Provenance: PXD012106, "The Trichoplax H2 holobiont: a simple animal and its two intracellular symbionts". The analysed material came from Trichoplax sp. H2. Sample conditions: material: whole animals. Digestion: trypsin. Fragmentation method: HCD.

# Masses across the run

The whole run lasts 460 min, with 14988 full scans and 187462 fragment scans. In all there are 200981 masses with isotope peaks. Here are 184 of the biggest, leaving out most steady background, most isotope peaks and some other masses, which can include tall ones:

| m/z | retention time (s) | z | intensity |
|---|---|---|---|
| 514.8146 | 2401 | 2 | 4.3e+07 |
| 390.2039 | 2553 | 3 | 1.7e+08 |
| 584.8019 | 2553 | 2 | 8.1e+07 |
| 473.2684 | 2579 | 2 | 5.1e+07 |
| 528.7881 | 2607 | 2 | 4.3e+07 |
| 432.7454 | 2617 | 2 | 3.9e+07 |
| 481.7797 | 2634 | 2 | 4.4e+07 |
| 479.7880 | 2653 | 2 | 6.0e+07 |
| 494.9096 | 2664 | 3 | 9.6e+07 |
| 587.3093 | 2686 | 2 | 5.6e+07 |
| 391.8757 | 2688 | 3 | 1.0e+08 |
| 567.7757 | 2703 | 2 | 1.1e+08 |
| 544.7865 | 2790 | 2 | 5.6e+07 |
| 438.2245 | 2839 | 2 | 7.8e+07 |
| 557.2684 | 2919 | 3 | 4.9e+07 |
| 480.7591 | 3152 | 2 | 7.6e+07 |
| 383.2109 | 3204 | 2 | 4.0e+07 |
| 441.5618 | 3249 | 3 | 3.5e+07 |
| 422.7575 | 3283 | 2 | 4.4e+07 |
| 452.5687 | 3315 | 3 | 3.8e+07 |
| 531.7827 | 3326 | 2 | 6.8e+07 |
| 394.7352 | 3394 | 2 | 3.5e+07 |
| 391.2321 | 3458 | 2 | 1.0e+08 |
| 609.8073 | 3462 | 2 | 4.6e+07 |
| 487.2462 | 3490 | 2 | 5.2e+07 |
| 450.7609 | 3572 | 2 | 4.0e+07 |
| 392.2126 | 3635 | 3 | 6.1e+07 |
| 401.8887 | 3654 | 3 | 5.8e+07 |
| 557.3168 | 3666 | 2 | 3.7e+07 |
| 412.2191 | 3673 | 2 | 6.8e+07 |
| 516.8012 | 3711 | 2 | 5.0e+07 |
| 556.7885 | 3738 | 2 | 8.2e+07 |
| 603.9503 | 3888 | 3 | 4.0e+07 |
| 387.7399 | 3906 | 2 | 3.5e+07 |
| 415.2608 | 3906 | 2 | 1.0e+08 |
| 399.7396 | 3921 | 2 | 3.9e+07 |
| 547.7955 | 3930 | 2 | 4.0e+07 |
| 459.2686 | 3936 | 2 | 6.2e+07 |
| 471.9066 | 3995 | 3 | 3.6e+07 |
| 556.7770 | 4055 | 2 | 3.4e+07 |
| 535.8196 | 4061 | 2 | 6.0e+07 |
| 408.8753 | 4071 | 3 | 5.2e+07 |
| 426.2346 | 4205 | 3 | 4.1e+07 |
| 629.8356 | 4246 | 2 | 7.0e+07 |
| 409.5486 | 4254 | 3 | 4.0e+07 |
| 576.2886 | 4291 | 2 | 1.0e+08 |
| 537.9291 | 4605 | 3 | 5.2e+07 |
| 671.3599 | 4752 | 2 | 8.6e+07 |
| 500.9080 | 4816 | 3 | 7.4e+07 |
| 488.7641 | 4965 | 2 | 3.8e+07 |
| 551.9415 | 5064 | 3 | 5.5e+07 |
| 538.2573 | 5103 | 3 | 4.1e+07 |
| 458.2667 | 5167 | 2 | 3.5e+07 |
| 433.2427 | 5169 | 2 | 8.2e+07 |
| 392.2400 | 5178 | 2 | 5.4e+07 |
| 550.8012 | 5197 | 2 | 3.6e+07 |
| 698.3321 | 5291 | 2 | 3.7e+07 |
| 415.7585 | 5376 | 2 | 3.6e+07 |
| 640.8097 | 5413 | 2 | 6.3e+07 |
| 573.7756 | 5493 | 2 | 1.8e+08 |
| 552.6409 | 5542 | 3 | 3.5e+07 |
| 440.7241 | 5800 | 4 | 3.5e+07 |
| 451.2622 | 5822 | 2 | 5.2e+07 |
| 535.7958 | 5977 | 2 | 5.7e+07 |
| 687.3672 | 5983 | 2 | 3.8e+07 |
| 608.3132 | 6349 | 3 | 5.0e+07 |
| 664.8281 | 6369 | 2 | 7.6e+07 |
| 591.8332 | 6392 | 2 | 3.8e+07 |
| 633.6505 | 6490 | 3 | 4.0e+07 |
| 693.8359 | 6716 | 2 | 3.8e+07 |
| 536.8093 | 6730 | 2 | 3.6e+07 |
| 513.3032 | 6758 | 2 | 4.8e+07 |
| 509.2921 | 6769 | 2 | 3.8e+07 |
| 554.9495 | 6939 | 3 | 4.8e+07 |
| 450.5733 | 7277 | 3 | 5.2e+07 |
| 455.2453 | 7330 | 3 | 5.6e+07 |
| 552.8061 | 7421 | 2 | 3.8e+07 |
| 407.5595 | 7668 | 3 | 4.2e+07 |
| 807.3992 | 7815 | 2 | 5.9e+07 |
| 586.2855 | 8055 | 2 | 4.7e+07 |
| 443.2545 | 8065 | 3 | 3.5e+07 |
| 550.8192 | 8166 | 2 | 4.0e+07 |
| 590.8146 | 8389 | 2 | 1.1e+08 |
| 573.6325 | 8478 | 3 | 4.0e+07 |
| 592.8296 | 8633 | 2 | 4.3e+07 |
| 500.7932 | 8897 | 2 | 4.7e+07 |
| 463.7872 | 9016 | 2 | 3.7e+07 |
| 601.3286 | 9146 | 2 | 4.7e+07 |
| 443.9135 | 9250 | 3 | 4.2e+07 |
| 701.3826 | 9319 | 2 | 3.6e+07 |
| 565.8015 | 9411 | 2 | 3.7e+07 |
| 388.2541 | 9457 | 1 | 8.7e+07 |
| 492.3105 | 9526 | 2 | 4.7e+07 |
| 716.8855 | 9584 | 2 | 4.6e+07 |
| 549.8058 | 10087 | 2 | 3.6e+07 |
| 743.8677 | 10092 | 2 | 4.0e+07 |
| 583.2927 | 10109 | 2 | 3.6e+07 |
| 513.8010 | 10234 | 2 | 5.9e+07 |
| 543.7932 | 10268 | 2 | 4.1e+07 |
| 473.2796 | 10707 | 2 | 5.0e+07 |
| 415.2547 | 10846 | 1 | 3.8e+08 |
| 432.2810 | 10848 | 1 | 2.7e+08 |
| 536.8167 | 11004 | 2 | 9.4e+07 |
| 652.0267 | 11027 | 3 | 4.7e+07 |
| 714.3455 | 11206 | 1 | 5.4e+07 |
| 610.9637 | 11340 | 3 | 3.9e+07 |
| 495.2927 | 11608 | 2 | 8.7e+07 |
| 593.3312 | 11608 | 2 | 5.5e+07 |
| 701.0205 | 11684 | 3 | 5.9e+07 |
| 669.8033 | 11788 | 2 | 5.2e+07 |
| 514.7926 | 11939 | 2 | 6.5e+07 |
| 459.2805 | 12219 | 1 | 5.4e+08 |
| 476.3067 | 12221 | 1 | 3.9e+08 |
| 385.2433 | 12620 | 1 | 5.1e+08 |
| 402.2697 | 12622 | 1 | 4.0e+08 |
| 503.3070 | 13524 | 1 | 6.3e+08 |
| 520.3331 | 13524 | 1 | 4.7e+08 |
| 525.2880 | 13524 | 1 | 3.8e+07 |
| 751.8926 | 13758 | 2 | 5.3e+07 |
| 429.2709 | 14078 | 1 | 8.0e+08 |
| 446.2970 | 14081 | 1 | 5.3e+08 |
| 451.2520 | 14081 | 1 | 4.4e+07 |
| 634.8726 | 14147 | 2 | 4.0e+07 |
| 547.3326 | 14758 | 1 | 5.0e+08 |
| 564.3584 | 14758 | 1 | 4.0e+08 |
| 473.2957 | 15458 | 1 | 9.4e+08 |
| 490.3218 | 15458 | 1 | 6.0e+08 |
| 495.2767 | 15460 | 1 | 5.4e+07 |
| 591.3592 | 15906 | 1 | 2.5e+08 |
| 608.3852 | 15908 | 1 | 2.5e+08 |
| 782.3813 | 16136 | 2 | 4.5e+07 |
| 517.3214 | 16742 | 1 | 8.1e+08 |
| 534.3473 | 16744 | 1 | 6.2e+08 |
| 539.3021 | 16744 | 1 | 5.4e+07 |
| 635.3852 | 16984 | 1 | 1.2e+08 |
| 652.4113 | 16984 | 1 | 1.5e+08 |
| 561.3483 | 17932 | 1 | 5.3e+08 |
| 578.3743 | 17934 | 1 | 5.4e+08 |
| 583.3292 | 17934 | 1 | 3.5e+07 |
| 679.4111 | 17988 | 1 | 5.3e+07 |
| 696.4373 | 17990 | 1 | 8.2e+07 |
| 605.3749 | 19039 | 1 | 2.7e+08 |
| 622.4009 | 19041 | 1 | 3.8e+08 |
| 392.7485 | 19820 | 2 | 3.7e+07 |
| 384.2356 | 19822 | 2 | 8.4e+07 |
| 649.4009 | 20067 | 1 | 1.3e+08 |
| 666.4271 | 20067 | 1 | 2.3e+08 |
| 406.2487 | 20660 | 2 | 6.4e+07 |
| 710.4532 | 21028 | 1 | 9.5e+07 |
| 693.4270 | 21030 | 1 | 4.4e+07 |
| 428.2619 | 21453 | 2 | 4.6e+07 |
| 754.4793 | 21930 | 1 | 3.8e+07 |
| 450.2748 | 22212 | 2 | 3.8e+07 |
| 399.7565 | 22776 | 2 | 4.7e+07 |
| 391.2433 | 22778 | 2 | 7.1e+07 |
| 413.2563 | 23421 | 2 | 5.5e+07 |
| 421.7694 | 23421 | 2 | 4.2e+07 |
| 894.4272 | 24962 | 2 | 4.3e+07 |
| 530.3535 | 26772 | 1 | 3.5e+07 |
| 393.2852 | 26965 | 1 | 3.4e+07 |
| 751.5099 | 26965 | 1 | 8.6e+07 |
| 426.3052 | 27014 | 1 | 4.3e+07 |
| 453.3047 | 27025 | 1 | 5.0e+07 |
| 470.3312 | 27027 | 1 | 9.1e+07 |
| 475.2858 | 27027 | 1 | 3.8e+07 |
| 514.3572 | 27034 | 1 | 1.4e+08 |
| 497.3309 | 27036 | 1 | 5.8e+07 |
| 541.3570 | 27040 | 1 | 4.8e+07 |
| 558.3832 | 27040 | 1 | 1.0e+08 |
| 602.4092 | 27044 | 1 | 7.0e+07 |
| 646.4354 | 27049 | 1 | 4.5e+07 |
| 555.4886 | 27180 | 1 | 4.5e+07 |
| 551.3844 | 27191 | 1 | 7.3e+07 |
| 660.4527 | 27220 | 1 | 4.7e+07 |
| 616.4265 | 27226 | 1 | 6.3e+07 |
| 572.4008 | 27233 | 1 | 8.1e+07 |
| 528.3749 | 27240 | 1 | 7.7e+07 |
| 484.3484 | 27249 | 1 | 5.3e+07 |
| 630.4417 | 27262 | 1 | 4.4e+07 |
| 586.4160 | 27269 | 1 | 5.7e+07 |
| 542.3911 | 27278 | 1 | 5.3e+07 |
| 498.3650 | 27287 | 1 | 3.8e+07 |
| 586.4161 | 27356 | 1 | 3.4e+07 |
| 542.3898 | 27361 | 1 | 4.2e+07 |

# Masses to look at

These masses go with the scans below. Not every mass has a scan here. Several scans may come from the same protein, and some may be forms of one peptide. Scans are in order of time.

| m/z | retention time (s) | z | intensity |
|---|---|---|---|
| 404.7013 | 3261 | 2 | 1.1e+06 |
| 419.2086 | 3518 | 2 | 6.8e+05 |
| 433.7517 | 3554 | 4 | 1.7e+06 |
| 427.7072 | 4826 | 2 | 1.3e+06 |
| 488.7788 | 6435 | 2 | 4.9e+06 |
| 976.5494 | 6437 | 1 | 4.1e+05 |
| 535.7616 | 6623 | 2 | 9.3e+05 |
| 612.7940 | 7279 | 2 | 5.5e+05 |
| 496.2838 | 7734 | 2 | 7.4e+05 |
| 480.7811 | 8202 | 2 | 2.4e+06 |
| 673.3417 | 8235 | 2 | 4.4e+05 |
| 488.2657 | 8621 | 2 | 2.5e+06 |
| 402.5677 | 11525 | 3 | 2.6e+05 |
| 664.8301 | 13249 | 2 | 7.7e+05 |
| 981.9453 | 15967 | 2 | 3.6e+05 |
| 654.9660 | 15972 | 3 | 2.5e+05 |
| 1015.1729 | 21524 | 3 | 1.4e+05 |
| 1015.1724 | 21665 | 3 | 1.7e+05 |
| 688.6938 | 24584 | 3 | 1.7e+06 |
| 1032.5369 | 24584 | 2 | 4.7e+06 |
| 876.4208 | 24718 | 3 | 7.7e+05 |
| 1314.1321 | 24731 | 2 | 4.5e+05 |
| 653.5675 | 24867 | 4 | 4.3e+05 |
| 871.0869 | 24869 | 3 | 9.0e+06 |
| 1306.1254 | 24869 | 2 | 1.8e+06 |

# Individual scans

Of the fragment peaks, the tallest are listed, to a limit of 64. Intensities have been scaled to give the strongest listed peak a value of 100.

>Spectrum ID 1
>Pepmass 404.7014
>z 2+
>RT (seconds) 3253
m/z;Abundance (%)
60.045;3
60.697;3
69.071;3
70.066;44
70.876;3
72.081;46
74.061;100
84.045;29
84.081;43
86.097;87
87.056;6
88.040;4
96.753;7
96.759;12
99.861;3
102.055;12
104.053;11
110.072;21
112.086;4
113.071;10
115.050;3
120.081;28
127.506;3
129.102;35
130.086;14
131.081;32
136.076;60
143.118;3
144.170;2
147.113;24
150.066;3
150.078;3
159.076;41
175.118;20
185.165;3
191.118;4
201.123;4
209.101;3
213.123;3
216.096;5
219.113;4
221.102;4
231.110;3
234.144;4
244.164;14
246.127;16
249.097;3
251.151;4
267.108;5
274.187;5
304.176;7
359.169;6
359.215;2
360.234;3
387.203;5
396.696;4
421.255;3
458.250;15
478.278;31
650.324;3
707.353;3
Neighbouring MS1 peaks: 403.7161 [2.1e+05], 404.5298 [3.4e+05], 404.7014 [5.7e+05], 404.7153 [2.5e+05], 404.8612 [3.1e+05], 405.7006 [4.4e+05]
Top hit: TGGDGFVR (0.99)
Source protein: Tr-type G domain-containing protein (TRIADDRAFT_37398, B3RSP1, Trichoplax adhaerens)
Identified fragments:
| m/z | ion |
|---|---|
| 72.081 | immonium V |
| 74.061 | a1 |
| 88.040 | immonium D |
| 112.086 | immonium R-NH3 |
| 120.081 | immonium F |
| 131.081 | a2 |
| 159.076 | b2 |
| 175.118 | y1 |
| 216.096 | b3 |
| 274.187 | y2 |
| 421.255 | y3 |
| 478.278 | y4 |
| 650.324 | y6 |
| 707.353 | y7 |

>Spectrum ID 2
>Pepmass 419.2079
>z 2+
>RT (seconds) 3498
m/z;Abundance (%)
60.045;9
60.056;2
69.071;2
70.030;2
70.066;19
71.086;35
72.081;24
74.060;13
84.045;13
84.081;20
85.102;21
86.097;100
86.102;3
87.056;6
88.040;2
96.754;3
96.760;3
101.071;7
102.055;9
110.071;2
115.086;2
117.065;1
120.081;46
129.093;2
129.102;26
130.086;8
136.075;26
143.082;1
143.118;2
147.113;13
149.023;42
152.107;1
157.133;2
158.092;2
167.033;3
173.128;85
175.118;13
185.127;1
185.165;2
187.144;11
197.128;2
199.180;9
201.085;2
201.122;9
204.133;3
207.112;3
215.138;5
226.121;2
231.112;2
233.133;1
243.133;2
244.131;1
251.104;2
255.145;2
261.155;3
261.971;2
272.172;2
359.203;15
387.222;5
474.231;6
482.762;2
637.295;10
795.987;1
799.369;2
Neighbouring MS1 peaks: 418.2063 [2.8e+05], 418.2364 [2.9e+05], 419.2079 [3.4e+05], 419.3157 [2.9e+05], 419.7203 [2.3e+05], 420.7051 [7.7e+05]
Top hit: SIYDSPR (0.99)
Source protein: Uncharacterized protein (TRIADDRAFT_59872, B3S6N8, Trichoplax adhaerens)
Identified fragments:
| m/z | ion |
|---|---|
| 60.045 | a1 |
| 70.066 | immonium P |
| 86.097 | immonium L/I |
| 88.040 | immonium D |
| 136.075 | immonium Y |
| 158.092 | y1-NH3 |
| 173.128 | a2 |
| 175.118 | y1 |
| 201.122 | b2 |
| 255.145 | y2-NH3 |
| 272.172 | y2 |
| 359.203 | y3 |
| 474.231 | y4 |
| 637.295 | y5 |

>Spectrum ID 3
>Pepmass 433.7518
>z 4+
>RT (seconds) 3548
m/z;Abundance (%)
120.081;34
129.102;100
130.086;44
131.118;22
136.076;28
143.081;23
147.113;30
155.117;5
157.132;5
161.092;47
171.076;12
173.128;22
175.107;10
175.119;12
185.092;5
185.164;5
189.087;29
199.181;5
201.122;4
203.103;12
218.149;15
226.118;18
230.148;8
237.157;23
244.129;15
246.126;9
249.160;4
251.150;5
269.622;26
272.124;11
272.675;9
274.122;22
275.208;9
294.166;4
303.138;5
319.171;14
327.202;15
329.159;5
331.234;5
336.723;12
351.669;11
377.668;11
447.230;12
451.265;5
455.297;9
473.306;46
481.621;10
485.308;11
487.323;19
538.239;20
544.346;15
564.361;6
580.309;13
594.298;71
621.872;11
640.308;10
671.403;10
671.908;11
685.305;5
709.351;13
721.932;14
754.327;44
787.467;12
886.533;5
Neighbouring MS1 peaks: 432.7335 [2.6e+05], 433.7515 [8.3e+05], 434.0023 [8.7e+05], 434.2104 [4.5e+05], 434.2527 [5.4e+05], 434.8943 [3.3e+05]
Top hit: STLTDSLVSKAGIIAGAK (0.60)
Source protein: Tr-type G domain-containing protein (TRIADDRAFT_37398, B3RSP1, Trichoplax adhaerens), if the peptide is right
Identified fragments:
| m/z | ion |
|---|---|
| 129.102 | y1-H2O |
| 130.086 | y1-NH3 |
| 147.113 | y1 |
| 161.092 | a2 |
| 171.076 | b2-H2O |
| 189.087 | b2 |
| 201.122 | y2-NH3 |
| 218.149 | y2 |
| 230.148 | y5²⁺ |
| 564.361 | y12²⁺ |
Probably co-isolated: RHEDFQGVIAK (3+, m/z 433.90): b2 294.166, y3 331.234, y5 487.323, b4 538.239, b5 685.305

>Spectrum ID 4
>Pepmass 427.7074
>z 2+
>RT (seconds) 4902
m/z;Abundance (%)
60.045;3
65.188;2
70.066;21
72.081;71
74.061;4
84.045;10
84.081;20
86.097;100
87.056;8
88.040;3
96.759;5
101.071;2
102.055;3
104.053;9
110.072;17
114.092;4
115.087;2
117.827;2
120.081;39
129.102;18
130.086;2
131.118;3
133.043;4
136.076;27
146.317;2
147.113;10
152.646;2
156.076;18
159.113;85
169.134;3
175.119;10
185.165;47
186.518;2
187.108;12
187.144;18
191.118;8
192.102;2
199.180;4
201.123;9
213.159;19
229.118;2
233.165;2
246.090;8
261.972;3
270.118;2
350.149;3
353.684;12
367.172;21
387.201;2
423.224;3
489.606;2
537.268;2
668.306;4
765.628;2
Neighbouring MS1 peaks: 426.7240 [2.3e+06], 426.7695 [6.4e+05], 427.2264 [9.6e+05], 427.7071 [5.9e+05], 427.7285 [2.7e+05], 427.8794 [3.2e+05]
Top hit: SVMNFEK (0.95)
Source protein: Tr-type G domain-containing protein (TRIADDRAFT_37398, B3RSP1, Trichoplax adhaerens)
Identified fragments:
| m/z | ion |
|---|---|
| 60.045 | a1 |
| 72.081 | immonium V |
| 84.045 | immonium E-H2O |
| 84.081 | immonium K-NH3 |
| 87.056 | immonium N |
| 102.055 | immonium E |
| 104.053 | immonium M |
| 120.081 | immonium F |
| 129.102 | y1-H2O |
| 130.086 | y1-NH3 |
| 147.113 | y1 |
| 159.113 | a2 |
| 187.108 | b2 |
| 423.224 | y3 |
| 537.268 | y4 |
| 668.306 | y5 |

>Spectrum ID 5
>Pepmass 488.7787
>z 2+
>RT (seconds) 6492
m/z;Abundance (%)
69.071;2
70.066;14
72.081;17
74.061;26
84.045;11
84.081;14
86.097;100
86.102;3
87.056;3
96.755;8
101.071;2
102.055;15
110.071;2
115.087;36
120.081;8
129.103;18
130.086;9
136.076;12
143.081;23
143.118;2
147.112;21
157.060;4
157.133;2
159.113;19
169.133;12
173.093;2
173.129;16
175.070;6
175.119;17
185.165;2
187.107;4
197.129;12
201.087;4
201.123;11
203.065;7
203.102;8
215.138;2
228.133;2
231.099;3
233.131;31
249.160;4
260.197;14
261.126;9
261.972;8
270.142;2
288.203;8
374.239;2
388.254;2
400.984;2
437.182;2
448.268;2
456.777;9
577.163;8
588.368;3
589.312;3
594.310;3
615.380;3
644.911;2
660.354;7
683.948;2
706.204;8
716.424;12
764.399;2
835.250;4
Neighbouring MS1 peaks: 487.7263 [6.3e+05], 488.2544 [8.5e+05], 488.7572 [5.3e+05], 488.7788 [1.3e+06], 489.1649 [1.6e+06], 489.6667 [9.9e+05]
Top hit: M(+15.99)LTQLNIK (0.99)
Source protein: Tr-type G domain-containing protein (TRIADDRAFT_37398, B3RSP1, Trichoplax adhaerens)
Identified fragments:
| m/z | ion |
|---|---|
| 74.061 | immonium T |
| 84.045 | immonium Q-NH3 |
| 84.081 | immonium K-NH3 |
| 86.097 | immonium L/I |
| 87.056 | immonium N |
| 101.071 | immonium Q |
| 129.103 | y1-H2O |
| 130.086 | y1-NH3 |
| 147.112 | y1 |
| 197.129 | b2-CH4SO |
| 233.131 | a2 |
| 260.197 | y2 |
| 261.126 | b2 |
| 374.239 | y3 |
| 456.777 | prec-CH4SO²⁺ |
| 615.380 | y5 |
| 716.424 | y6 |

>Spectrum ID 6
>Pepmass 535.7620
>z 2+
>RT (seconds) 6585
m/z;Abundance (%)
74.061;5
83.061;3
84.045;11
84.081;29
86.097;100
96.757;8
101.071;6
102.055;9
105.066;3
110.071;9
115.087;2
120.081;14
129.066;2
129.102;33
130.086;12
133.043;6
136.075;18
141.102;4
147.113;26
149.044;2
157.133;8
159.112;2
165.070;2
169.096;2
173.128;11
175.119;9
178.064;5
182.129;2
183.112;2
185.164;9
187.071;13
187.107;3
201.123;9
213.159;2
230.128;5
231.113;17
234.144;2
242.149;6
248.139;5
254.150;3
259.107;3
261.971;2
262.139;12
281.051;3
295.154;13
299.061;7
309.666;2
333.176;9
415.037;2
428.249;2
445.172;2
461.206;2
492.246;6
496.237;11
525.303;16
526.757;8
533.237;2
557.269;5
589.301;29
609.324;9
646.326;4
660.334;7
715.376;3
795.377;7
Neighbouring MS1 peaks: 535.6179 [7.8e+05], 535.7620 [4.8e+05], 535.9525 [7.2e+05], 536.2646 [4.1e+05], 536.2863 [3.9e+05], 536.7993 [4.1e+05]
Top hit: QFGEIYADK (0.99)
Source protein: Tr-type G domain-containing protein (TRIADDRAFT_37398, B3RSP1, Trichoplax adhaerens)
Identified fragments:
| m/z | ion |
|---|---|
| 84.045 | immonium E-H2O |
| 84.081 | immonium K-NH3 |
| 86.097 | immonium L/I |
| 101.071 | a1 |
| 102.055 | immonium E |
| 120.081 | immonium F |
| 129.102 | y1-H2O |
| 130.086 | y1-NH3 |
| 136.075 | immonium Y |
| 147.113 | y1 |
| 187.071 | internal-GE |
| 248.139 | a2 |
| 259.107 | b2-NH3 |
| 262.139 | y2 |
| 333.176 | y3 |
| 445.172 | b4-NH3 |
| 496.237 | y4 |
| 526.757 | prec-H2O²⁺ |
| 557.269 | b5-H2O |
| 609.324 | y5 |
| 795.377 | y7 |
Probably co-isolated: M(+15.99)QKEIVSLAPPTM(+15.99)K (3+, m/z 535.62): y4 492.246, b4 533.237, y5 589.301, y6 660.334

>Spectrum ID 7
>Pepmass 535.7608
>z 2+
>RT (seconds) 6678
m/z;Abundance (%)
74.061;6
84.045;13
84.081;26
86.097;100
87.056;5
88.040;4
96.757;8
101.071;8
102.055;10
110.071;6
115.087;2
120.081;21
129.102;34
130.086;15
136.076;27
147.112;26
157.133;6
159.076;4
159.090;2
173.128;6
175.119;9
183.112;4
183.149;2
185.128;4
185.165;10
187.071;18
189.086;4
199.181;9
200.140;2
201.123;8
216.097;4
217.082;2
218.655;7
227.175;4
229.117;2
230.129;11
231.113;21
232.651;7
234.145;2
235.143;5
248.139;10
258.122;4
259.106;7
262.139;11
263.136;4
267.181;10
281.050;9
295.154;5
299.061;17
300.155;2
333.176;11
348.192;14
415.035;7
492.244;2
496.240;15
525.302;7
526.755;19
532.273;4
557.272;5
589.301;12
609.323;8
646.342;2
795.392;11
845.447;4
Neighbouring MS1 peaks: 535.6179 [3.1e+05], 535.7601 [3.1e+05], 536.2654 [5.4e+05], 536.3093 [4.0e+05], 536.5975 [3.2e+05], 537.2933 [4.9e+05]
The same precursor as scan 6, but 2 min later. Shared peaks include scan 6's y1, y2, y3, y4, y5 and y7.
Top hit: QFGEIYADK (0.99)
Source protein: Tr-type G domain-containing protein (TRIADDRAFT_37398, B3RSP1, Trichoplax adhaerens)
Identified fragments:
| m/z | ion |
|---|---|
| 84.045 | immonium E-H2O |
| 84.081 | immonium K-NH3 |
| 86.097 | immonium L/I |
| 88.040 | immonium D |
| 101.071 | a1 |
| 102.055 | immonium E |
| 120.081 | immonium F |
| 129.102 | y1-H2O |
| 130.086 | y1-NH3 |
| 136.076 | immonium Y |
| 147.112 | y1 |
| 159.076 | internal-GE-CO |
| 187.071 | internal-GE |
| 248.139 | a2 |
| 258.122 | b2-H2O |
| 259.106 | b2-NH3 |
| 262.139 | y2 |
| 300.155 | internal-GEI |
| 333.176 | y3 |
| 348.192 | internal-IYA |
| 496.240 | y4 |
| 526.755 | prec-H2O²⁺ |
| 557.272 | b5-H2O |
| 609.323 | y5 |
| 795.392 | y7 |

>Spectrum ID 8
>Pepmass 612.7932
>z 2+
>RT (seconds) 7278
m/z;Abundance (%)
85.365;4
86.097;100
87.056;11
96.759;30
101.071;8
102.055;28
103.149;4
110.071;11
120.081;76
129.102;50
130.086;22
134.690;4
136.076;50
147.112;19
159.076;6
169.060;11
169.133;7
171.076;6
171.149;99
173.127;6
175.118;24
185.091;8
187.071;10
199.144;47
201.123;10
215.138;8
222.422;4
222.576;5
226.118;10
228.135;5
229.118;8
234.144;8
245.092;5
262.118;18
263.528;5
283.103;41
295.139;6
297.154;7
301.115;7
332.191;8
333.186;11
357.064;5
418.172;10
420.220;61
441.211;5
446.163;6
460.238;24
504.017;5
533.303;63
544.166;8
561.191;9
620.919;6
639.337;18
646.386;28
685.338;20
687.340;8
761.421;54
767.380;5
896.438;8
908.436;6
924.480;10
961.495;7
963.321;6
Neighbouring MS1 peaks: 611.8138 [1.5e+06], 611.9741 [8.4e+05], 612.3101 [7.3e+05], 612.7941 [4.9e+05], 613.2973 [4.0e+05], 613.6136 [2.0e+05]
Top hit: EGNYDIISGTR (0.90)
Source protein: Dolichol-phosphate mannosyltransferase subunit 1 (TRIADDRAFT_23616, B3RVM2, Trichoplax adhaerens)
Identified fragments:
| m/z | ion |
|---|---|
| 86.097 | immonium L/I |
| 87.056 | immonium N |
| 102.055 | a1 |
| 136.076 | immonium Y |
| 159.076 | a2 |
| 169.060 | b2-H2O |
| 173.127 | internal-IS-CO |
| 175.118 | y1 |
| 187.071 | b2 |
| 201.123 | internal-IS |
| 229.118 | internal-DI |
| 283.103 | b3-H2O |
| 301.115 | b3 |
| 333.186 | y3 |
| 420.220 | y4 |
| 446.163 | b4-H2O |
| 533.303 | y5 |
| 561.191 | b5-H2O |
| 646.386 | y6 |
| 761.421 | y7 |
| 924.480 | y8 |

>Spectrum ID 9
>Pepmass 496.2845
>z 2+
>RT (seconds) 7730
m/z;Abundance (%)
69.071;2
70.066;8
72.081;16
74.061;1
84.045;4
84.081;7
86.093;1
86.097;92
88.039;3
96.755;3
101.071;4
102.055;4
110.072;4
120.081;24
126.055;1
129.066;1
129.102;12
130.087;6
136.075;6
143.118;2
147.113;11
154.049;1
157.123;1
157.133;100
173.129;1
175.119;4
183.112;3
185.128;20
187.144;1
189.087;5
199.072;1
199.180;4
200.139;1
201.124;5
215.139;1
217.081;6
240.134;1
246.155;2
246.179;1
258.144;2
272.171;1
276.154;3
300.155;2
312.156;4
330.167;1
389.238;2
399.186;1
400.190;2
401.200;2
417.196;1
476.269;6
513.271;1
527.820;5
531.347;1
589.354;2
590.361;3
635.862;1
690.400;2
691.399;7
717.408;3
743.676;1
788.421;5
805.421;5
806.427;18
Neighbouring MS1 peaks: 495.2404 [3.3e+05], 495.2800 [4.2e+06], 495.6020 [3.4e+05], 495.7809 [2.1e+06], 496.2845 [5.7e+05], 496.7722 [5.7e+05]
Top hit: TTVLTSIEK (0.60)
Source protein: Solute carrier organic anion transporter family member (TRIADDRAFT_1077, B3RLL5, Trichoplax adhaerens), if the peptide is right
Identified fragments:
| m/z | ion |
|---|---|
| 72.081 | immonium V |
| 74.061 | a1 |
| 84.045 | immonium E-H2O |
| 84.081 | immonium K-NH3 |
| 86.097 | immonium L/I |
| 102.055 | immonium E |
| 129.102 | y1-H2O |
| 130.087 | y1-NH3 |
| 147.113 | y1 |
| 258.144 | y2-H2O |
| 276.154 | y2 |
| 312.156 | internal-SIE-H2O |
| 330.167 | internal-SIE |
| 389.238 | y3 |
| 476.269 | y4 |
| 690.400 | y6 |

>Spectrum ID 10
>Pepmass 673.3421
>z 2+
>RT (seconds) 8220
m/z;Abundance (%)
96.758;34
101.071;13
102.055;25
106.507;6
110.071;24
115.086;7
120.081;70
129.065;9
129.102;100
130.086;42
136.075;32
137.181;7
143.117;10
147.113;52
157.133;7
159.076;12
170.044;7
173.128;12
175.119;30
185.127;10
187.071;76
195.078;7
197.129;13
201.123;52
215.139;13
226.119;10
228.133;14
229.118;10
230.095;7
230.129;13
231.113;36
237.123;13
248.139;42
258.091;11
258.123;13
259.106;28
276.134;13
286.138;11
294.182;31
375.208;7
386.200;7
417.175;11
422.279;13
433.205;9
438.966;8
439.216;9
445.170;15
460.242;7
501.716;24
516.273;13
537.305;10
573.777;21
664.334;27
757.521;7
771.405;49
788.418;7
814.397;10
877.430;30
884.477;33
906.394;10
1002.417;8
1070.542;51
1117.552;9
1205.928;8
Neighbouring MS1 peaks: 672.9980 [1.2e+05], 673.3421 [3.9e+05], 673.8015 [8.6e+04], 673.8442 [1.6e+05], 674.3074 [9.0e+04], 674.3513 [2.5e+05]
Compared with scan 6, this peptide measures about 275.16 Da heavier. Shared peaks include that scan's y1. Shifted by that mass: that scan's y2 to 537.305 (y4 here), y4 to 771.405 (y6 here), y5 to 884.477 (y7 here), y7 to 1070.542 (y9 here).
Top hit: QFGEIYADKFK (0.99)
Source protein: Tr-type G domain-containing protein (TRIADDRAFT_37398, B3RSP1, Trichoplax adhaerens)
Identified fragments:
| m/z | ion |
|---|---|
| 101.071 | a1 |
| 102.055 | immonium E |
| 120.081 | immonium F |
| 129.102 | y1-H2O |
| 130.086 | y1-NH3 |
| 136.075 | immonium Y |
| 147.113 | y1 |
| 159.076 | internal-GE-CO |
| 187.071 | internal-GE |
| 248.139 | a2 |
| 258.123 | b2-H2O |
| 259.106 | b2-NH3 |
| 276.134 | b2 |
| 294.182 | y2 |
| 386.200 | y6²⁺ |
| 422.279 | y3 |
| 445.170 | b4-NH3 |
| 537.305 | y4 |
| 664.334 | prec-H2O²⁺ |
| 771.405 | y6 |
| 884.477 | y7 |
| 906.394 | b8-H2O |
| 1070.542 | y9 |

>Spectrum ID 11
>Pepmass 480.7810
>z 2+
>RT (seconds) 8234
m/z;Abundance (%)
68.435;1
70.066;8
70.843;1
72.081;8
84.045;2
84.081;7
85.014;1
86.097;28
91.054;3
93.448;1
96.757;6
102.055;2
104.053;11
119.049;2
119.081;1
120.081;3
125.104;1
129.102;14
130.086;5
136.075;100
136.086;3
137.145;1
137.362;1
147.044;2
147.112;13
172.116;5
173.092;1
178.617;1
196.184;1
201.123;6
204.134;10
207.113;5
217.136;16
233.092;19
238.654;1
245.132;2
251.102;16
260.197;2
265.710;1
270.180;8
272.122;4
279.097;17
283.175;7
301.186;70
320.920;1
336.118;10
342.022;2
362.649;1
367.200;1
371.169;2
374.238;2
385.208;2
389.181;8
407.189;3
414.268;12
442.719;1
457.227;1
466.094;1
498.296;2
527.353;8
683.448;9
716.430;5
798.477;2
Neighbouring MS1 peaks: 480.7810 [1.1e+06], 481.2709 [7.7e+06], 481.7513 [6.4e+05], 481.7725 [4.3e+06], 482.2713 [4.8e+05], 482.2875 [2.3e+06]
Relative to scan 5, the neutral mass is about 16.00 Da lighter. The peaks in common include scan 5's y1, y2, y3 and y6. Moved by the same mass: that scan's b2 to 245.132.
Top hit: MLTQLNIK (0.85)
Source protein: Tr-type G domain-containing protein (TRIADDRAFT_37398, B3RSP1, Trichoplax adhaerens)
Identified fragments:
| m/z | ion |
|---|---|
| 84.045 | immonium Q-NH3 |
| 84.081 | immonium K-NH3 |
| 86.097 | immonium L/I |
| 104.053 | immonium M |
| 129.102 | y1-H2O |
| 130.086 | y1-NH3 |
| 147.112 | y1 |
| 217.136 | a2 |
| 245.132 | b2 |
| 260.197 | y2 |
| 374.238 | y3 |
| 716.430 | y6 |
Probably co-isolated: YDGVILPGK (2+, m/z 481.27): y2 204.134, b2 279.097, y3 301.186, b3 336.118, y4 414.268, y5 527.353, y7 683.448, y8 798.477

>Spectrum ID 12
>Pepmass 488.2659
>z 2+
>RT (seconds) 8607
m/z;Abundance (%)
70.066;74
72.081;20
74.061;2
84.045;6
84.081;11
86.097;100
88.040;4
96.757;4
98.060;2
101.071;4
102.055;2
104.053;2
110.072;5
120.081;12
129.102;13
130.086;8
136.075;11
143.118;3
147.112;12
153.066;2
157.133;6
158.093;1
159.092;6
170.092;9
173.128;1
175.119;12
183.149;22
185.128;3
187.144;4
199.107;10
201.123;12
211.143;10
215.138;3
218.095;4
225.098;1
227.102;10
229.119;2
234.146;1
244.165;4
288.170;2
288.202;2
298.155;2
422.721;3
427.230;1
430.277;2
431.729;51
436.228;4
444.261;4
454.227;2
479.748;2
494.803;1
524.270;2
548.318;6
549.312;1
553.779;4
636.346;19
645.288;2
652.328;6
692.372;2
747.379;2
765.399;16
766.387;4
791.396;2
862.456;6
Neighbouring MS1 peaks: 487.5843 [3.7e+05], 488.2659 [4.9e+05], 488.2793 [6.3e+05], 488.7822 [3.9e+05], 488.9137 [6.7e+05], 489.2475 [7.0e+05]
Top hit: LPESINFR (0.99)
Source protein: Uncharacterized protein (TRIADDRAFT_59872, B3S6N8, Trichoplax adhaerens)
Identified fragments:
| m/z | ion |
|---|---|
| 70.066 | immonium P |
| 84.045 | immonium E-H2O |
| 86.097 | immonium L/I |
| 102.055 | immonium E |
| 120.081 | immonium F |
| 158.093 | y1-NH3 |
| 173.128 | internal-SI-CO |
| 175.119 | y1 |
| 183.149 | a2 |
| 199.107 | internal-PE-CO |
| 201.123 | internal-SI |
| 211.143 | b2 |
| 227.102 | internal-PE |
| 422.721 | y7-H2O²⁺ |
| 431.729 | y7²⁺ |
| 436.228 | y3 |
| 479.748 | prec-NH3²⁺ |
| 549.312 | y4 |
| 636.346 | y5 |
| 747.379 | y6-H2O |
| 765.399 | y6 |
| 862.456 | y7 |

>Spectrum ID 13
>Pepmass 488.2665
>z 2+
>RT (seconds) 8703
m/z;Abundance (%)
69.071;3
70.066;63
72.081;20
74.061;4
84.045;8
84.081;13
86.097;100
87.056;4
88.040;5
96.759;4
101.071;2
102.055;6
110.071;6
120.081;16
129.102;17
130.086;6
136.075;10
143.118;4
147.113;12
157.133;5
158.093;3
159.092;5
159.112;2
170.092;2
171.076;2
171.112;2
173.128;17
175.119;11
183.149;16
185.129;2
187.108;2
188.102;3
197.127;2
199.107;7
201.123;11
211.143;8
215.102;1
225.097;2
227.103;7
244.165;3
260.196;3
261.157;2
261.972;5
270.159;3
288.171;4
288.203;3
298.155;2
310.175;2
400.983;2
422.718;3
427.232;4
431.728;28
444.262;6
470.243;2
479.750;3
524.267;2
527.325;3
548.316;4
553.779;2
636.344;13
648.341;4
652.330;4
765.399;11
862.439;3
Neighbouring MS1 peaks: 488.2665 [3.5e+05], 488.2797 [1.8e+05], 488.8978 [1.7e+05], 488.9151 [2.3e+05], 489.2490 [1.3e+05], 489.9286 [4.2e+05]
Same precursor as scan 12, but 2 min later. Shared peaks include that scan's b2, y1, y5, y7 and y7²⁺.
Top hit: LPESINFR (0.95)
Source protein: Uncharacterized protein (TRIADDRAFT_59872, B3S6N8, Trichoplax adhaerens)
Identified fragments:
| m/z | ion |
|---|---|
| 70.066 | immonium P |
| 84.045 | immonium E-H2O |
| 86.097 | immonium L/I |
| 87.056 | immonium N |
| 102.055 | immonium E |
| 120.081 | immonium F |
| 158.093 | y1-NH3 |
| 173.128 | internal-SI-CO |
| 175.119 | y1 |
| 183.149 | a2 |
| 199.107 | internal-PE-CO |
| 201.123 | internal-SI |
| 211.143 | b2 |
| 227.103 | internal-PE |
| 422.718 | y7-H2O²⁺ |
| 431.728 | y7²⁺ |
| 479.750 | prec-NH3²⁺ |
| 636.344 | y5 |
| 862.439 | y7 |

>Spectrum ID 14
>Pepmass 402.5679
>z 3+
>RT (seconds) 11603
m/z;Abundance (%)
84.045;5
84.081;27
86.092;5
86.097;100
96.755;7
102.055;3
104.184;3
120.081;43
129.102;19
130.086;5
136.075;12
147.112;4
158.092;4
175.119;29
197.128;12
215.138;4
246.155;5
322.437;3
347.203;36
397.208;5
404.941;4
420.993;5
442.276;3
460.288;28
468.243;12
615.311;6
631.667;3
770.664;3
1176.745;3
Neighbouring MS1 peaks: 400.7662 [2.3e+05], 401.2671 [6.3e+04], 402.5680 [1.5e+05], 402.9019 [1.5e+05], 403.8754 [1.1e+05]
Top hit: no peptide assigned

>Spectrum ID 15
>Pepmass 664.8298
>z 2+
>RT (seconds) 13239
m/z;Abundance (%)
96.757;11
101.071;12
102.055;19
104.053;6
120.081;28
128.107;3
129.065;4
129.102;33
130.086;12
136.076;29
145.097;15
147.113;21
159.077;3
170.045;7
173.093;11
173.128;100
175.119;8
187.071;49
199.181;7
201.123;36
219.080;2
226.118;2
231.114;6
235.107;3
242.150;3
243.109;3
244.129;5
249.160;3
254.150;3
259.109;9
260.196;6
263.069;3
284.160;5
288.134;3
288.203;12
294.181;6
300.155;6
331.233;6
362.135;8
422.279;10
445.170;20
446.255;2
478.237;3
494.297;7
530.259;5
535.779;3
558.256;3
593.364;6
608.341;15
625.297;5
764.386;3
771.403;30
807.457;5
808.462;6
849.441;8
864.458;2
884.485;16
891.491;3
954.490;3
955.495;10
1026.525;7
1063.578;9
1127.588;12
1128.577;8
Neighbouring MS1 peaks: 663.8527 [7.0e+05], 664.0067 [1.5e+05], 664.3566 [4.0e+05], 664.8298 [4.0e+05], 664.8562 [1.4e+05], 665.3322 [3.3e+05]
Compared with scan 10, the neutral mass is about 17.02 Da lighter. The peaks in common include scan 10's y1, y2, y3, y6 and y7. Moved by the same mass: that scan's b2 to 259.109.
Top hit: (-17.03)-QFGEIYADKFK (0.99)
Source protein: Tr-type G domain-containing protein (TRIADDRAFT_37398, B3RSP1, Trichoplax adhaerens)
Identified fragments:
| m/z | ion |
|---|---|
| 101.071 | immonium Q |
| 102.055 | immonium E |
| 120.081 | immonium F |
| 129.102 | y1-H2O |
| 130.086 | y1-NH3 |
| 136.076 | immonium Y |
| 147.113 | y1 |
| 231.114 | a2 |
| 259.109 | b2 |
| 288.134 | a3 |
| 294.181 | y2 |
| 300.155 | internal-GEI |
| 422.279 | y3 |
| 445.170 | b4 |
| 530.259 | a5 |
| 535.779 | y9²⁺ |
| 558.256 | b5 |
| 608.341 | y5 |
| 771.403 | y6 |
| 884.485 | y7 |
Probably co-isolated: TVTAM(+15.99)DVVYALK (2+, m/z 663.85): b2 201.123, y2 260.196, y3 331.233, y4 494.297, y5 593.364, y7 807.457, y8 954.490

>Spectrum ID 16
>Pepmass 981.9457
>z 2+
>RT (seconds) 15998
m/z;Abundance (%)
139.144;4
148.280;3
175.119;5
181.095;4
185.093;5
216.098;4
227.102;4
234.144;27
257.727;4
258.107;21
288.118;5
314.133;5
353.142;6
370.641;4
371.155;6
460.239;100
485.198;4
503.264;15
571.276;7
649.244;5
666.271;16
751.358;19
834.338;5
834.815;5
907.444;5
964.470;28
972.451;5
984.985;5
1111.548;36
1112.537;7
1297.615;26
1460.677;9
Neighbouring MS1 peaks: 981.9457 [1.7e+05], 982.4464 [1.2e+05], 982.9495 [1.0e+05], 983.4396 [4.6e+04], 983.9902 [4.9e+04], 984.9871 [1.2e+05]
Top hit: DATTNYWFGGVYQPESK (0.99)
Source protein: Uncharacterized protein (TRIADDRAFT_59872, B3S6N8, Trichoplax adhaerens)
Identified fragments:
| m/z | ion |
|---|---|
| 216.098 | internal-TN |
| 227.102 | internal-PE |
| 234.144 | y2 |
| 288.118 | b3 |
| 314.133 | internal-PES |
| 371.155 | b4-H2O |
| 460.239 | y4 |
| 485.198 | b5-H2O |
| 571.276 | y5-NH3 |
| 649.244 | b6-NH3 |
| 666.271 | b6 |
| 751.358 | y6 |
| 834.338 | b7-H2O |
| 907.444 | y8 |
| 964.470 | y9 |
| 1111.548 | y10 |
| 1297.615 | y11 |
| 1460.677 | y12 |

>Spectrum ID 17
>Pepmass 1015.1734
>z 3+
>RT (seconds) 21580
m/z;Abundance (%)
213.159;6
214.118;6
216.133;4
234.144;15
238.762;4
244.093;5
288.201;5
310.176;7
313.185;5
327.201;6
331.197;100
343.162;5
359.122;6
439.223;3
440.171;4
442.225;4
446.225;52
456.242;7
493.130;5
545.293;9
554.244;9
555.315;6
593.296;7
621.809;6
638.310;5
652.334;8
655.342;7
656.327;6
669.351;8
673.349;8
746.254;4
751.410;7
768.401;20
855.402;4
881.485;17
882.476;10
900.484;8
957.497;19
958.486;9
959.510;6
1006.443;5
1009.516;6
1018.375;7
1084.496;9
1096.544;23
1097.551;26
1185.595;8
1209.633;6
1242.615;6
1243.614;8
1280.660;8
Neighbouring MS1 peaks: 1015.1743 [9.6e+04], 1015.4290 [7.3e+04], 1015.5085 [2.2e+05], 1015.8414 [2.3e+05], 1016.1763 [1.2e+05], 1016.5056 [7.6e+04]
Top hit: IVENVNVIIATYNDENGPMGNIQVDPSK (0.90)
Source protein: Tr-type G domain-containing protein (TRIADDRAFT_37398, B3RSP1, Trichoplax adhaerens)
Identified fragments:
| m/z | ion |
|---|---|
| 213.159 | b2 |
| 214.118 | internal-NV |
| 216.133 | y2-H2O |
| 234.144 | y2 |
| 244.093 | internal-EN |
| 313.185 | y3-H2O |
| 327.201 | internal-NVI |
| 331.197 | y3 |
| 343.162 | internal-VEN |
| 439.223 | b4-NH3 |
| 442.225 | y8-NH3²⁺ |
| 446.225 | y4 |
| 456.242 | b4 |
| 545.293 | y5 |
| 555.315 | b5 |
| 593.296 | y11²⁺ |
| 621.809 | y12²⁺ |
| 652.334 | b6-NH3 |
| 655.342 | y6-H2O |
| 656.327 | y6-NH3 |
| 669.351 | b6 |
| 673.349 | y6 |
| 751.410 | b7-NH3 |
| 882.476 | y8-H2O |
| 900.484 | y8 |
| 957.497 | y9 |
| 1009.516 | prec-NH3³⁺ |
| 1185.595 | y11 |
| 1242.615 | y12 |
| 1243.614 | y12+i |

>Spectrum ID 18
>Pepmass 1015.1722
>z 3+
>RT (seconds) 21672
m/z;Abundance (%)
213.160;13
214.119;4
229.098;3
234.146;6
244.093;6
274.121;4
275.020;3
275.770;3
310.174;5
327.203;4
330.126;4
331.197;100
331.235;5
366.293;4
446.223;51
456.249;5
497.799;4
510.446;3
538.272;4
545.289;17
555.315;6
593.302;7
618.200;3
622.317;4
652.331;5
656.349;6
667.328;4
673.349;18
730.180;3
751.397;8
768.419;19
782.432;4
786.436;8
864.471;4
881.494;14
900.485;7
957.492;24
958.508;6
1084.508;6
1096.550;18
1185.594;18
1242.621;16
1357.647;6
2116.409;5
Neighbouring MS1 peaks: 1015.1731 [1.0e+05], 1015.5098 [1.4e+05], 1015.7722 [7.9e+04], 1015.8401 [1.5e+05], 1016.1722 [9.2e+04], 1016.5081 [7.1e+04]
The same precursor as scan 17, but 2 min later. The peaks in common include scan 17's y4, y5, y6, y8, y9, y11, y11²⁺ and y12.
Top hit: IVENVNVIIATYNDENGPMGNIQVDPSK (0.98)
Source protein: Tr-type G domain-containing protein (TRIADDRAFT_37398, B3RSP1, Trichoplax adhaerens)
Identified fragments:
| m/z | ion |
|---|---|
| 213.160 | b2 |
| 214.119 | internal-NV |
| 229.098 | internal-PM |
| 234.146 | y2 |
| 244.093 | internal-EN |
| 327.203 | internal-NVI |
| 331.197 | y3 |
| 446.223 | y4 |
| 456.249 | b4 |
| 545.289 | y5 |
| 555.315 | b5 |
| 593.302 | y11²⁺ |
| 652.331 | b6-NH3 |
| 673.349 | y6 |
| 751.397 | b7-NH3 |
| 768.419 | b7 |
| 786.436 | y7 |
| 864.471 | b8-NH3 |
| 881.494 | b8 |
| 900.485 | y8 |
| 957.492 | y9 |
| 1185.594 | y11 |
| 1242.621 | y12 |

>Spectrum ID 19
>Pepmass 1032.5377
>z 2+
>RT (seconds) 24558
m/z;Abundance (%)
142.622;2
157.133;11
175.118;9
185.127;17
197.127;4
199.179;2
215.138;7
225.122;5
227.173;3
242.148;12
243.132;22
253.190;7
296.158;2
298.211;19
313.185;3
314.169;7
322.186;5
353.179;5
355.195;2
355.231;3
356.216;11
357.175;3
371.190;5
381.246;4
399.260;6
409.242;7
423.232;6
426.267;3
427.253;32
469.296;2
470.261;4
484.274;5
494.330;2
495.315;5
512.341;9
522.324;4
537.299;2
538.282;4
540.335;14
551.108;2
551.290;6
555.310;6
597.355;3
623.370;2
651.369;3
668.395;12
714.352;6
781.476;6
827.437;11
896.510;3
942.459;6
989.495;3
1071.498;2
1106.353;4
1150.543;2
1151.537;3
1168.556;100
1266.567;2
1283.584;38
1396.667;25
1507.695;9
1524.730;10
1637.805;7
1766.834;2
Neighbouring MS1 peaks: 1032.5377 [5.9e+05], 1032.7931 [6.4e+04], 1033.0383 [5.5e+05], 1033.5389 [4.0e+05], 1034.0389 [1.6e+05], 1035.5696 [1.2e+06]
Top hit: ALLELQLDPEDLYQTFR (0.99)
Source protein: Tr-type G domain-containing protein (TRIADDRAFT_37398, B3RSP1, Trichoplax adhaerens)
Identified fragments:
| m/z | ion |
|---|---|
| 157.133 | a2 |
| 175.118 | y1 |
| 185.127 | b2 |
| 199.179 | internal-LL-CO |
| 215.138 | internal-LE-CO |
| 225.122 | internal-LE-H2O |
| 227.173 | internal-LL |
| 242.148 | internal-LQ |
| 243.132 | internal-LE |
| 298.211 | b3 |
| 322.186 | y2 |
| 353.179 | internal-ELQ-H2O |
| 355.231 | internal-LQL |
| 356.216 | internal-LLE |
| 357.175 | internal-QLD |
| 371.190 | internal-ELQ |
| 399.260 | a4 |
| 409.242 | b4-H2O |
| 423.232 | y3 |
| 427.253 | b4 |
| 469.296 | internal-LLEL |
| 470.261 | internal-LQLD |
| 484.274 | internal-LELQ |
| 512.341 | a5 |
| 522.324 | b5-H2O |
| 540.335 | b5 |
| 551.290 | y4 |
| 651.369 | b6-NH3 |
| 668.395 | b6 |
| 714.352 | y5 |
| 781.476 | b7 |
| 827.437 | y6 |
| 896.510 | b8 |
| 942.459 | y7 |
| 1071.498 | y8 |
| 1150.543 | y9-H2O |
| 1151.537 | y9-NH3 |
| 1168.556 | y9 |
| 1266.567 | y10-NH3 |
| 1283.584 | y10 |
| 1396.667 | y11 |
| 1507.695 | y12-NH3 |
| 1524.730 | y12 |
| 1637.805 | y13 |
| 1766.834 | y14 |

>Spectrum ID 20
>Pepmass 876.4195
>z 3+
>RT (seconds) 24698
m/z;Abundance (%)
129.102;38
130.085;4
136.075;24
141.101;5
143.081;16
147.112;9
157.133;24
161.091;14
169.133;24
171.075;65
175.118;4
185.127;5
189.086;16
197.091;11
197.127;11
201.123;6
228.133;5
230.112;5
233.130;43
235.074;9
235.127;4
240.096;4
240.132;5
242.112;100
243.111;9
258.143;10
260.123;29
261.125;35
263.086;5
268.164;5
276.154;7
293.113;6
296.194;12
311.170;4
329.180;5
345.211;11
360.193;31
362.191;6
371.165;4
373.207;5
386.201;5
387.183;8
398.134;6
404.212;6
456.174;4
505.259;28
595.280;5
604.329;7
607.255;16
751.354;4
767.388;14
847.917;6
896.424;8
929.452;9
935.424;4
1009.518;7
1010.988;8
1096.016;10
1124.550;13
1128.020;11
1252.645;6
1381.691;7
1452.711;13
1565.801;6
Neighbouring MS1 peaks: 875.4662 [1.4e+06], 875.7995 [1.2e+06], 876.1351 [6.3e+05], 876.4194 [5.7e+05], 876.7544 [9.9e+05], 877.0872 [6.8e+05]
Top hit: STAISM(+15.99)YYELAEKDLEYVTQEK (0.99)
Source protein: Tr-type G domain-containing protein (TRIADDRAFT_37398, B3RSP1, Trichoplax adhaerens)
Identified fragments:
| m/z | ion |
|---|---|
| 129.102 | y1-H2O |
| 130.085 | y1-NH3 |
| 136.075 | immonium Y |
| 147.112 | y1 |
| 157.133 | internal-AI-CO |
| 161.091 | a2 |
| 171.075 | b2-H2O |
| 185.127 | internal-AI |
| 189.086 | b2 |
| 201.123 | internal-IS |
| 230.112 | internal-TQ |
| 235.074 | internal-SM(+15.99) |
| 242.112 | b3-H2O |
| 258.143 | y2-H2O |
| 260.123 | b3 |
| 276.154 | y2 |
| 293.113 | internal-YE |
| 311.170 | internal-AEK-H2O |
| 329.180 | internal-AEK |
| 345.211 | a4 |
| 373.207 | b4 |
| 386.201 | y3-H2O |
| 387.183 | y3-NH3 |
| 398.134 | internal-SM(+15.99)Y |
| 404.212 | y3 |
| 456.174 | internal-YYE |
| 505.259 | y4 |
| 604.329 | y5 |
| 767.388 | y6 |
| 847.917 | y14²⁺ |
| 896.424 | y7 |
| 929.452 | y15²⁺ |
| 1009.518 | y8 |
| 1010.988 | y16²⁺ |
| 1096.016 | y18-CH4SO²⁺ |
| 1124.550 | y9 |
| 1128.020 | y18²⁺ |
| 1252.645 | y10 |
| 1381.691 | y11 |
| 1452.711 | y12 |
| 1565.801 | y13 |

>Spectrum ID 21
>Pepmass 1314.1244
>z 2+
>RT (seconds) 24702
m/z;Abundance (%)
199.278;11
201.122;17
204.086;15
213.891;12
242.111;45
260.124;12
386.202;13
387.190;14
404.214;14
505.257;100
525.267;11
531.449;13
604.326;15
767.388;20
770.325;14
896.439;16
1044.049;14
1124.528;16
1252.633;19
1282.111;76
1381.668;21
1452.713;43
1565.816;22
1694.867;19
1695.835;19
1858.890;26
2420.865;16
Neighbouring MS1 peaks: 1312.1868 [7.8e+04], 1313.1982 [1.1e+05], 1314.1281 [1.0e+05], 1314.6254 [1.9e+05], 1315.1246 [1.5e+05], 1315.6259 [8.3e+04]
Same neutral mass as scan 20, in a different charge state and at about the same time. Recurring here: that scan's y5, y6, y7, y9, y10, y11, y12 and y13.
Top hit: STAISM(+15.99)YYELAEKDLEYVTQEK (0.99)
Source protein: Tr-type G domain-containing protein (TRIADDRAFT_37398, B3RSP1, Trichoplax adhaerens)
Identified fragments:
| m/z | ion |
|---|---|
| 201.122 | internal-IS |
| 242.111 | b3-H2O |
| 260.124 | b3 |
| 386.202 | y3-H2O |
| 387.190 | y3-NH3 |
| 404.214 | y3 |
| 505.257 | y4 |
| 604.326 | y5 |
| 767.388 | y6 |
| 770.325 | b7 |
| 896.439 | y7 |
| 1124.528 | y9 |
| 1252.633 | y10 |
| 1282.111 | prec-CH4SO²⁺ |
| 1381.668 | y11 |
| 1452.713 | y12 |
| 1565.816 | y13 |
| 1694.867 | y14 |

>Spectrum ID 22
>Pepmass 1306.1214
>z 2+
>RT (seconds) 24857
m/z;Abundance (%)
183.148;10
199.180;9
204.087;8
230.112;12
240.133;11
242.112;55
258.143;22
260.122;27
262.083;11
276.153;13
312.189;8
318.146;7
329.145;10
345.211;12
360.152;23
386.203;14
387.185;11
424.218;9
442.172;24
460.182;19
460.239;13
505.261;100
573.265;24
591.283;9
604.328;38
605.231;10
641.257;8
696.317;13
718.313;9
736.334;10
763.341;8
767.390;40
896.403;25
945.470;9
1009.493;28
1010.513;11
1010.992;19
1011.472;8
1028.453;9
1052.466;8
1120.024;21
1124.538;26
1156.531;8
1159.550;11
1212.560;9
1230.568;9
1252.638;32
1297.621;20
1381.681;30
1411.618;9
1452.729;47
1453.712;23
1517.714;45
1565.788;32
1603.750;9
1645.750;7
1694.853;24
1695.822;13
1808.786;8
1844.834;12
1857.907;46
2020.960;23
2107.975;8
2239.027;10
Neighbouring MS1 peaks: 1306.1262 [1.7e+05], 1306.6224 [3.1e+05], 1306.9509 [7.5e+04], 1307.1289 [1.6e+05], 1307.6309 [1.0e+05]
Relative to scan 21, the neutral mass is about 16.01 Da lighter. Shared peaks include scan 21's y5, y6, y9, y10, y11, y12, y13 and y14.
Top hit: STAISMYYELAEKDLEYVTQEK (0.90)
Source protein: Tr-type G domain-containing protein (TRIADDRAFT_37398, B3RSP1, Trichoplax adhaerens)
Identified fragments:
| m/z | ion |
|---|---|
| 230.112 | internal-TQ |
| 242.112 | b3-H2O |
| 258.143 | y2-H2O |
| 260.122 | b3 |
| 276.153 | y2 |
| 386.203 | y3-H2O |
| 387.185 | y3-NH3 |
| 460.239 | b5 |
| 505.261 | y4 |
| 573.265 | b6-H2O |
| 591.283 | b6 |
| 604.328 | y5 |
| 736.334 | b7-H2O |
| 767.390 | y6 |
| 1010.992 | y16²⁺ |
| 1028.453 | b9-H2O |
| 1120.024 | y18²⁺ |
| 1124.538 | y9 |
| 1159.550 | b10 |
| 1212.560 | b11-H2O |
| 1230.568 | b11 |
| 1252.638 | y10 |
| 1297.621 | prec-NH3²⁺ |
| 1381.681 | y11 |
| 1452.729 | y12 |
| 1565.788 | y13 |
| 1694.853 | y14 |
| 1844.834 | b16 |
| 1857.907 | y15 |
| 2020.960 | y16 |
| 2239.027 | y18 |

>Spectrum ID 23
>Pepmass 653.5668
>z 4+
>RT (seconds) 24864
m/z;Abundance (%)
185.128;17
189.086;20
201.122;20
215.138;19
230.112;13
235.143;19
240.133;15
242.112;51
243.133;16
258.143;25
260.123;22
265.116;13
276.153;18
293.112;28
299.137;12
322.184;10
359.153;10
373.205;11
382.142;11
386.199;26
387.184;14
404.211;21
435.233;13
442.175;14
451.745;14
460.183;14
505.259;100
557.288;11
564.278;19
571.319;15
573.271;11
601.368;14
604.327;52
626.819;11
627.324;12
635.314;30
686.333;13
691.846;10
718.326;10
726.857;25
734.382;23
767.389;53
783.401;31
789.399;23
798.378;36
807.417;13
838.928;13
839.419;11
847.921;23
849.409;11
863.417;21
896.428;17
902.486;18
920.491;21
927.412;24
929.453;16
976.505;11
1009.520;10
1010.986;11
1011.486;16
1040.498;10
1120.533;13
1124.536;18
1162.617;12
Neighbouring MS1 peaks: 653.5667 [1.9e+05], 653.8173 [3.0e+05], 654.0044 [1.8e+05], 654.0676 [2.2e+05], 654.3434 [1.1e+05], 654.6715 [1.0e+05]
Same neutral mass as scan 22, at another charge and at about the same time. Shared peaks include that scan's b3, y2, y4, y5, y6, y9 and y16²⁺.
Top hit: STAISMYYELAEKDLEYVTQEK (0.99)
Source protein: Tr-type G domain-containing protein (TRIADDRAFT_37398, B3RSP1, Trichoplax adhaerens)
Identified fragments:
| m/z | ion |
|---|---|
| 185.128 | internal-AI |
| 189.086 | b2 |
| 201.122 | internal-IS |
| 215.138 | internal-EL-CO |
| 230.112 | internal-TQ |
| 242.112 | b3-H2O |
| 243.133 | internal-EL |
| 258.143 | y2-H2O |
| 260.123 | b3 |
| 265.116 | internal-YE-CO |
| 276.153 | y2 |
| 293.112 | internal-YE |
| 359.153 | internal-TQE |
| 373.205 | b4 |
| 382.142 | internal-SMY |
| 386.199 | y3-H2O |
| 387.184 | y3-NH3 |
| 404.211 | y3 |
| 505.259 | y4 |
| 573.271 | b6-H2O |
| 604.327 | y5 |
| 626.819 | y10²⁺ |
| 627.324 | y10²⁺+i |
| 726.857 | y12²⁺ |
| 767.389 | y6 |
| 783.401 | y13²⁺ |
| 847.921 | y14²⁺ |
| 849.409 | b15-H2O²⁺ |
| 896.428 | y7 |
| 929.453 | y15²⁺ |
| 1009.520 | y8 |
| 1010.986 | y16²⁺ |
| 1011.486 | y16²⁺+i |
| 1124.536 | y9 |

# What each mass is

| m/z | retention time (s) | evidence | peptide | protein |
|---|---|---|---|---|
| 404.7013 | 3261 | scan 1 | TGGDGFVR | Tr-type G domain-containing protein (B3RSP1) |
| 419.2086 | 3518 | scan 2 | SIYDSPR | Uncharacterized protein (B3S6N8) |
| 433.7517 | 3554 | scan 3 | STLTDSLVSKAGIIAGAK (uncertain) | Tr-type G domain-containing protein (B3RSP1), if the peptide is right |
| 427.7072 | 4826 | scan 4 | SVMNFEK | Tr-type G domain-containing protein (B3RSP1) |
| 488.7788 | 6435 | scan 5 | M(+15.99)LTQLNIK | Tr-type G domain-containing protein (B3RSP1) |
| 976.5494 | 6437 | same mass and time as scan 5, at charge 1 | M(+15.99)LTQLNIK | Tr-type G domain-containing protein (B3RSP1) |
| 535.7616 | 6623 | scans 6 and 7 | QFGEIYADK | Tr-type G domain-containing protein (B3RSP1) |
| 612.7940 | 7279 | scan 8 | EGNYDIISGTR | Dolichol-phosphate mannosyltransferase subunit 1 (B3RVM2) |
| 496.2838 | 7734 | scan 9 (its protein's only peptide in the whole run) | TTVLTSIEK (uncertain) | Solute carrier organic anion transporter family member (B3RLL5), if the peptide is right (rests on one peptide) |
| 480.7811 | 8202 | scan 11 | MLTQLNIK | Tr-type G domain-containing protein (B3RSP1) |
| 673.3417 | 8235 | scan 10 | QFGEIYADKFK | Tr-type G domain-containing protein (B3RSP1) |
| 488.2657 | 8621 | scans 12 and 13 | LPESINFR | Uncharacterized protein (B3S6N8) |
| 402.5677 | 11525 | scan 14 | no label | - |
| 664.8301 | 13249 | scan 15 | (-17.03)-QFGEIYADKFK | Tr-type G domain-containing protein (B3RSP1) |
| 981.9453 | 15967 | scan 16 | DATTNYWFGGVYQPESK | Uncharacterized protein (B3S6N8) |
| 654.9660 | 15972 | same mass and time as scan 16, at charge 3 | DATTNYWFGGVYQPESK | Uncharacterized protein (B3S6N8) |
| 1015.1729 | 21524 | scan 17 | IVENVNVIIATYNDENGPMGNIQVDPSK | Tr-type G domain-containing protein (B3RSP1) |
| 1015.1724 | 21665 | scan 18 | IVENVNVIIATYNDENGPMGNIQVDPSK | Tr-type G domain-containing protein (B3RSP1) |
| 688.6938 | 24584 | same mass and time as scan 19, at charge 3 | ALLELQLDPEDLYQTFR | Tr-type G domain-containing protein (B3RSP1) |
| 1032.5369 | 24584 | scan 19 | ALLELQLDPEDLYQTFR | Tr-type G domain-containing protein (B3RSP1) |
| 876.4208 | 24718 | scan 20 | STAISM(+15.99)YYELAEKDLEYVTQEK | Tr-type G domain-containing protein (B3RSP1) |
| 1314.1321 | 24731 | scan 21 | STAISM(+15.99)YYELAEKDLEYVTQEK | Tr-type G domain-containing protein (B3RSP1) |
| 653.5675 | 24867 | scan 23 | STAISMYYELAEKDLEYVTQEK | Tr-type G domain-containing protein (B3RSP1) |
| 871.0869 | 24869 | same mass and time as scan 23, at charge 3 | STAISMYYELAEKDLEYVTQEK | Tr-type G domain-containing protein (B3RSP1) |
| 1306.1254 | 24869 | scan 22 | STAISMYYELAEKDLEYVTQEK | Tr-type G domain-containing protein (B3RSP1) |

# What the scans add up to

- Scans 1, 4, 5, 6, 7, 10, 11, 15, 17, 18, 19, 20, 21, 22 and 23: 8 peptides of Tr-type G domain-containing protein (TRIADDRAFT_37398, B3RSP1, Trichoplax adhaerens). These scans cover residues 60-81, 151-167, 169-196, 214-224, 250-257, 273-279 and 285-292 of its 828 residues. Scan 3 may belong here too.
- Scans 2, 12, 13 and 16: 3 peptides of Uncharacterized protein (TRIADDRAFT_59872, B3S6N8, Trichoplax adhaerens). These scans cover residues 95-102, 130-136 and 253-269 of its 276 residues.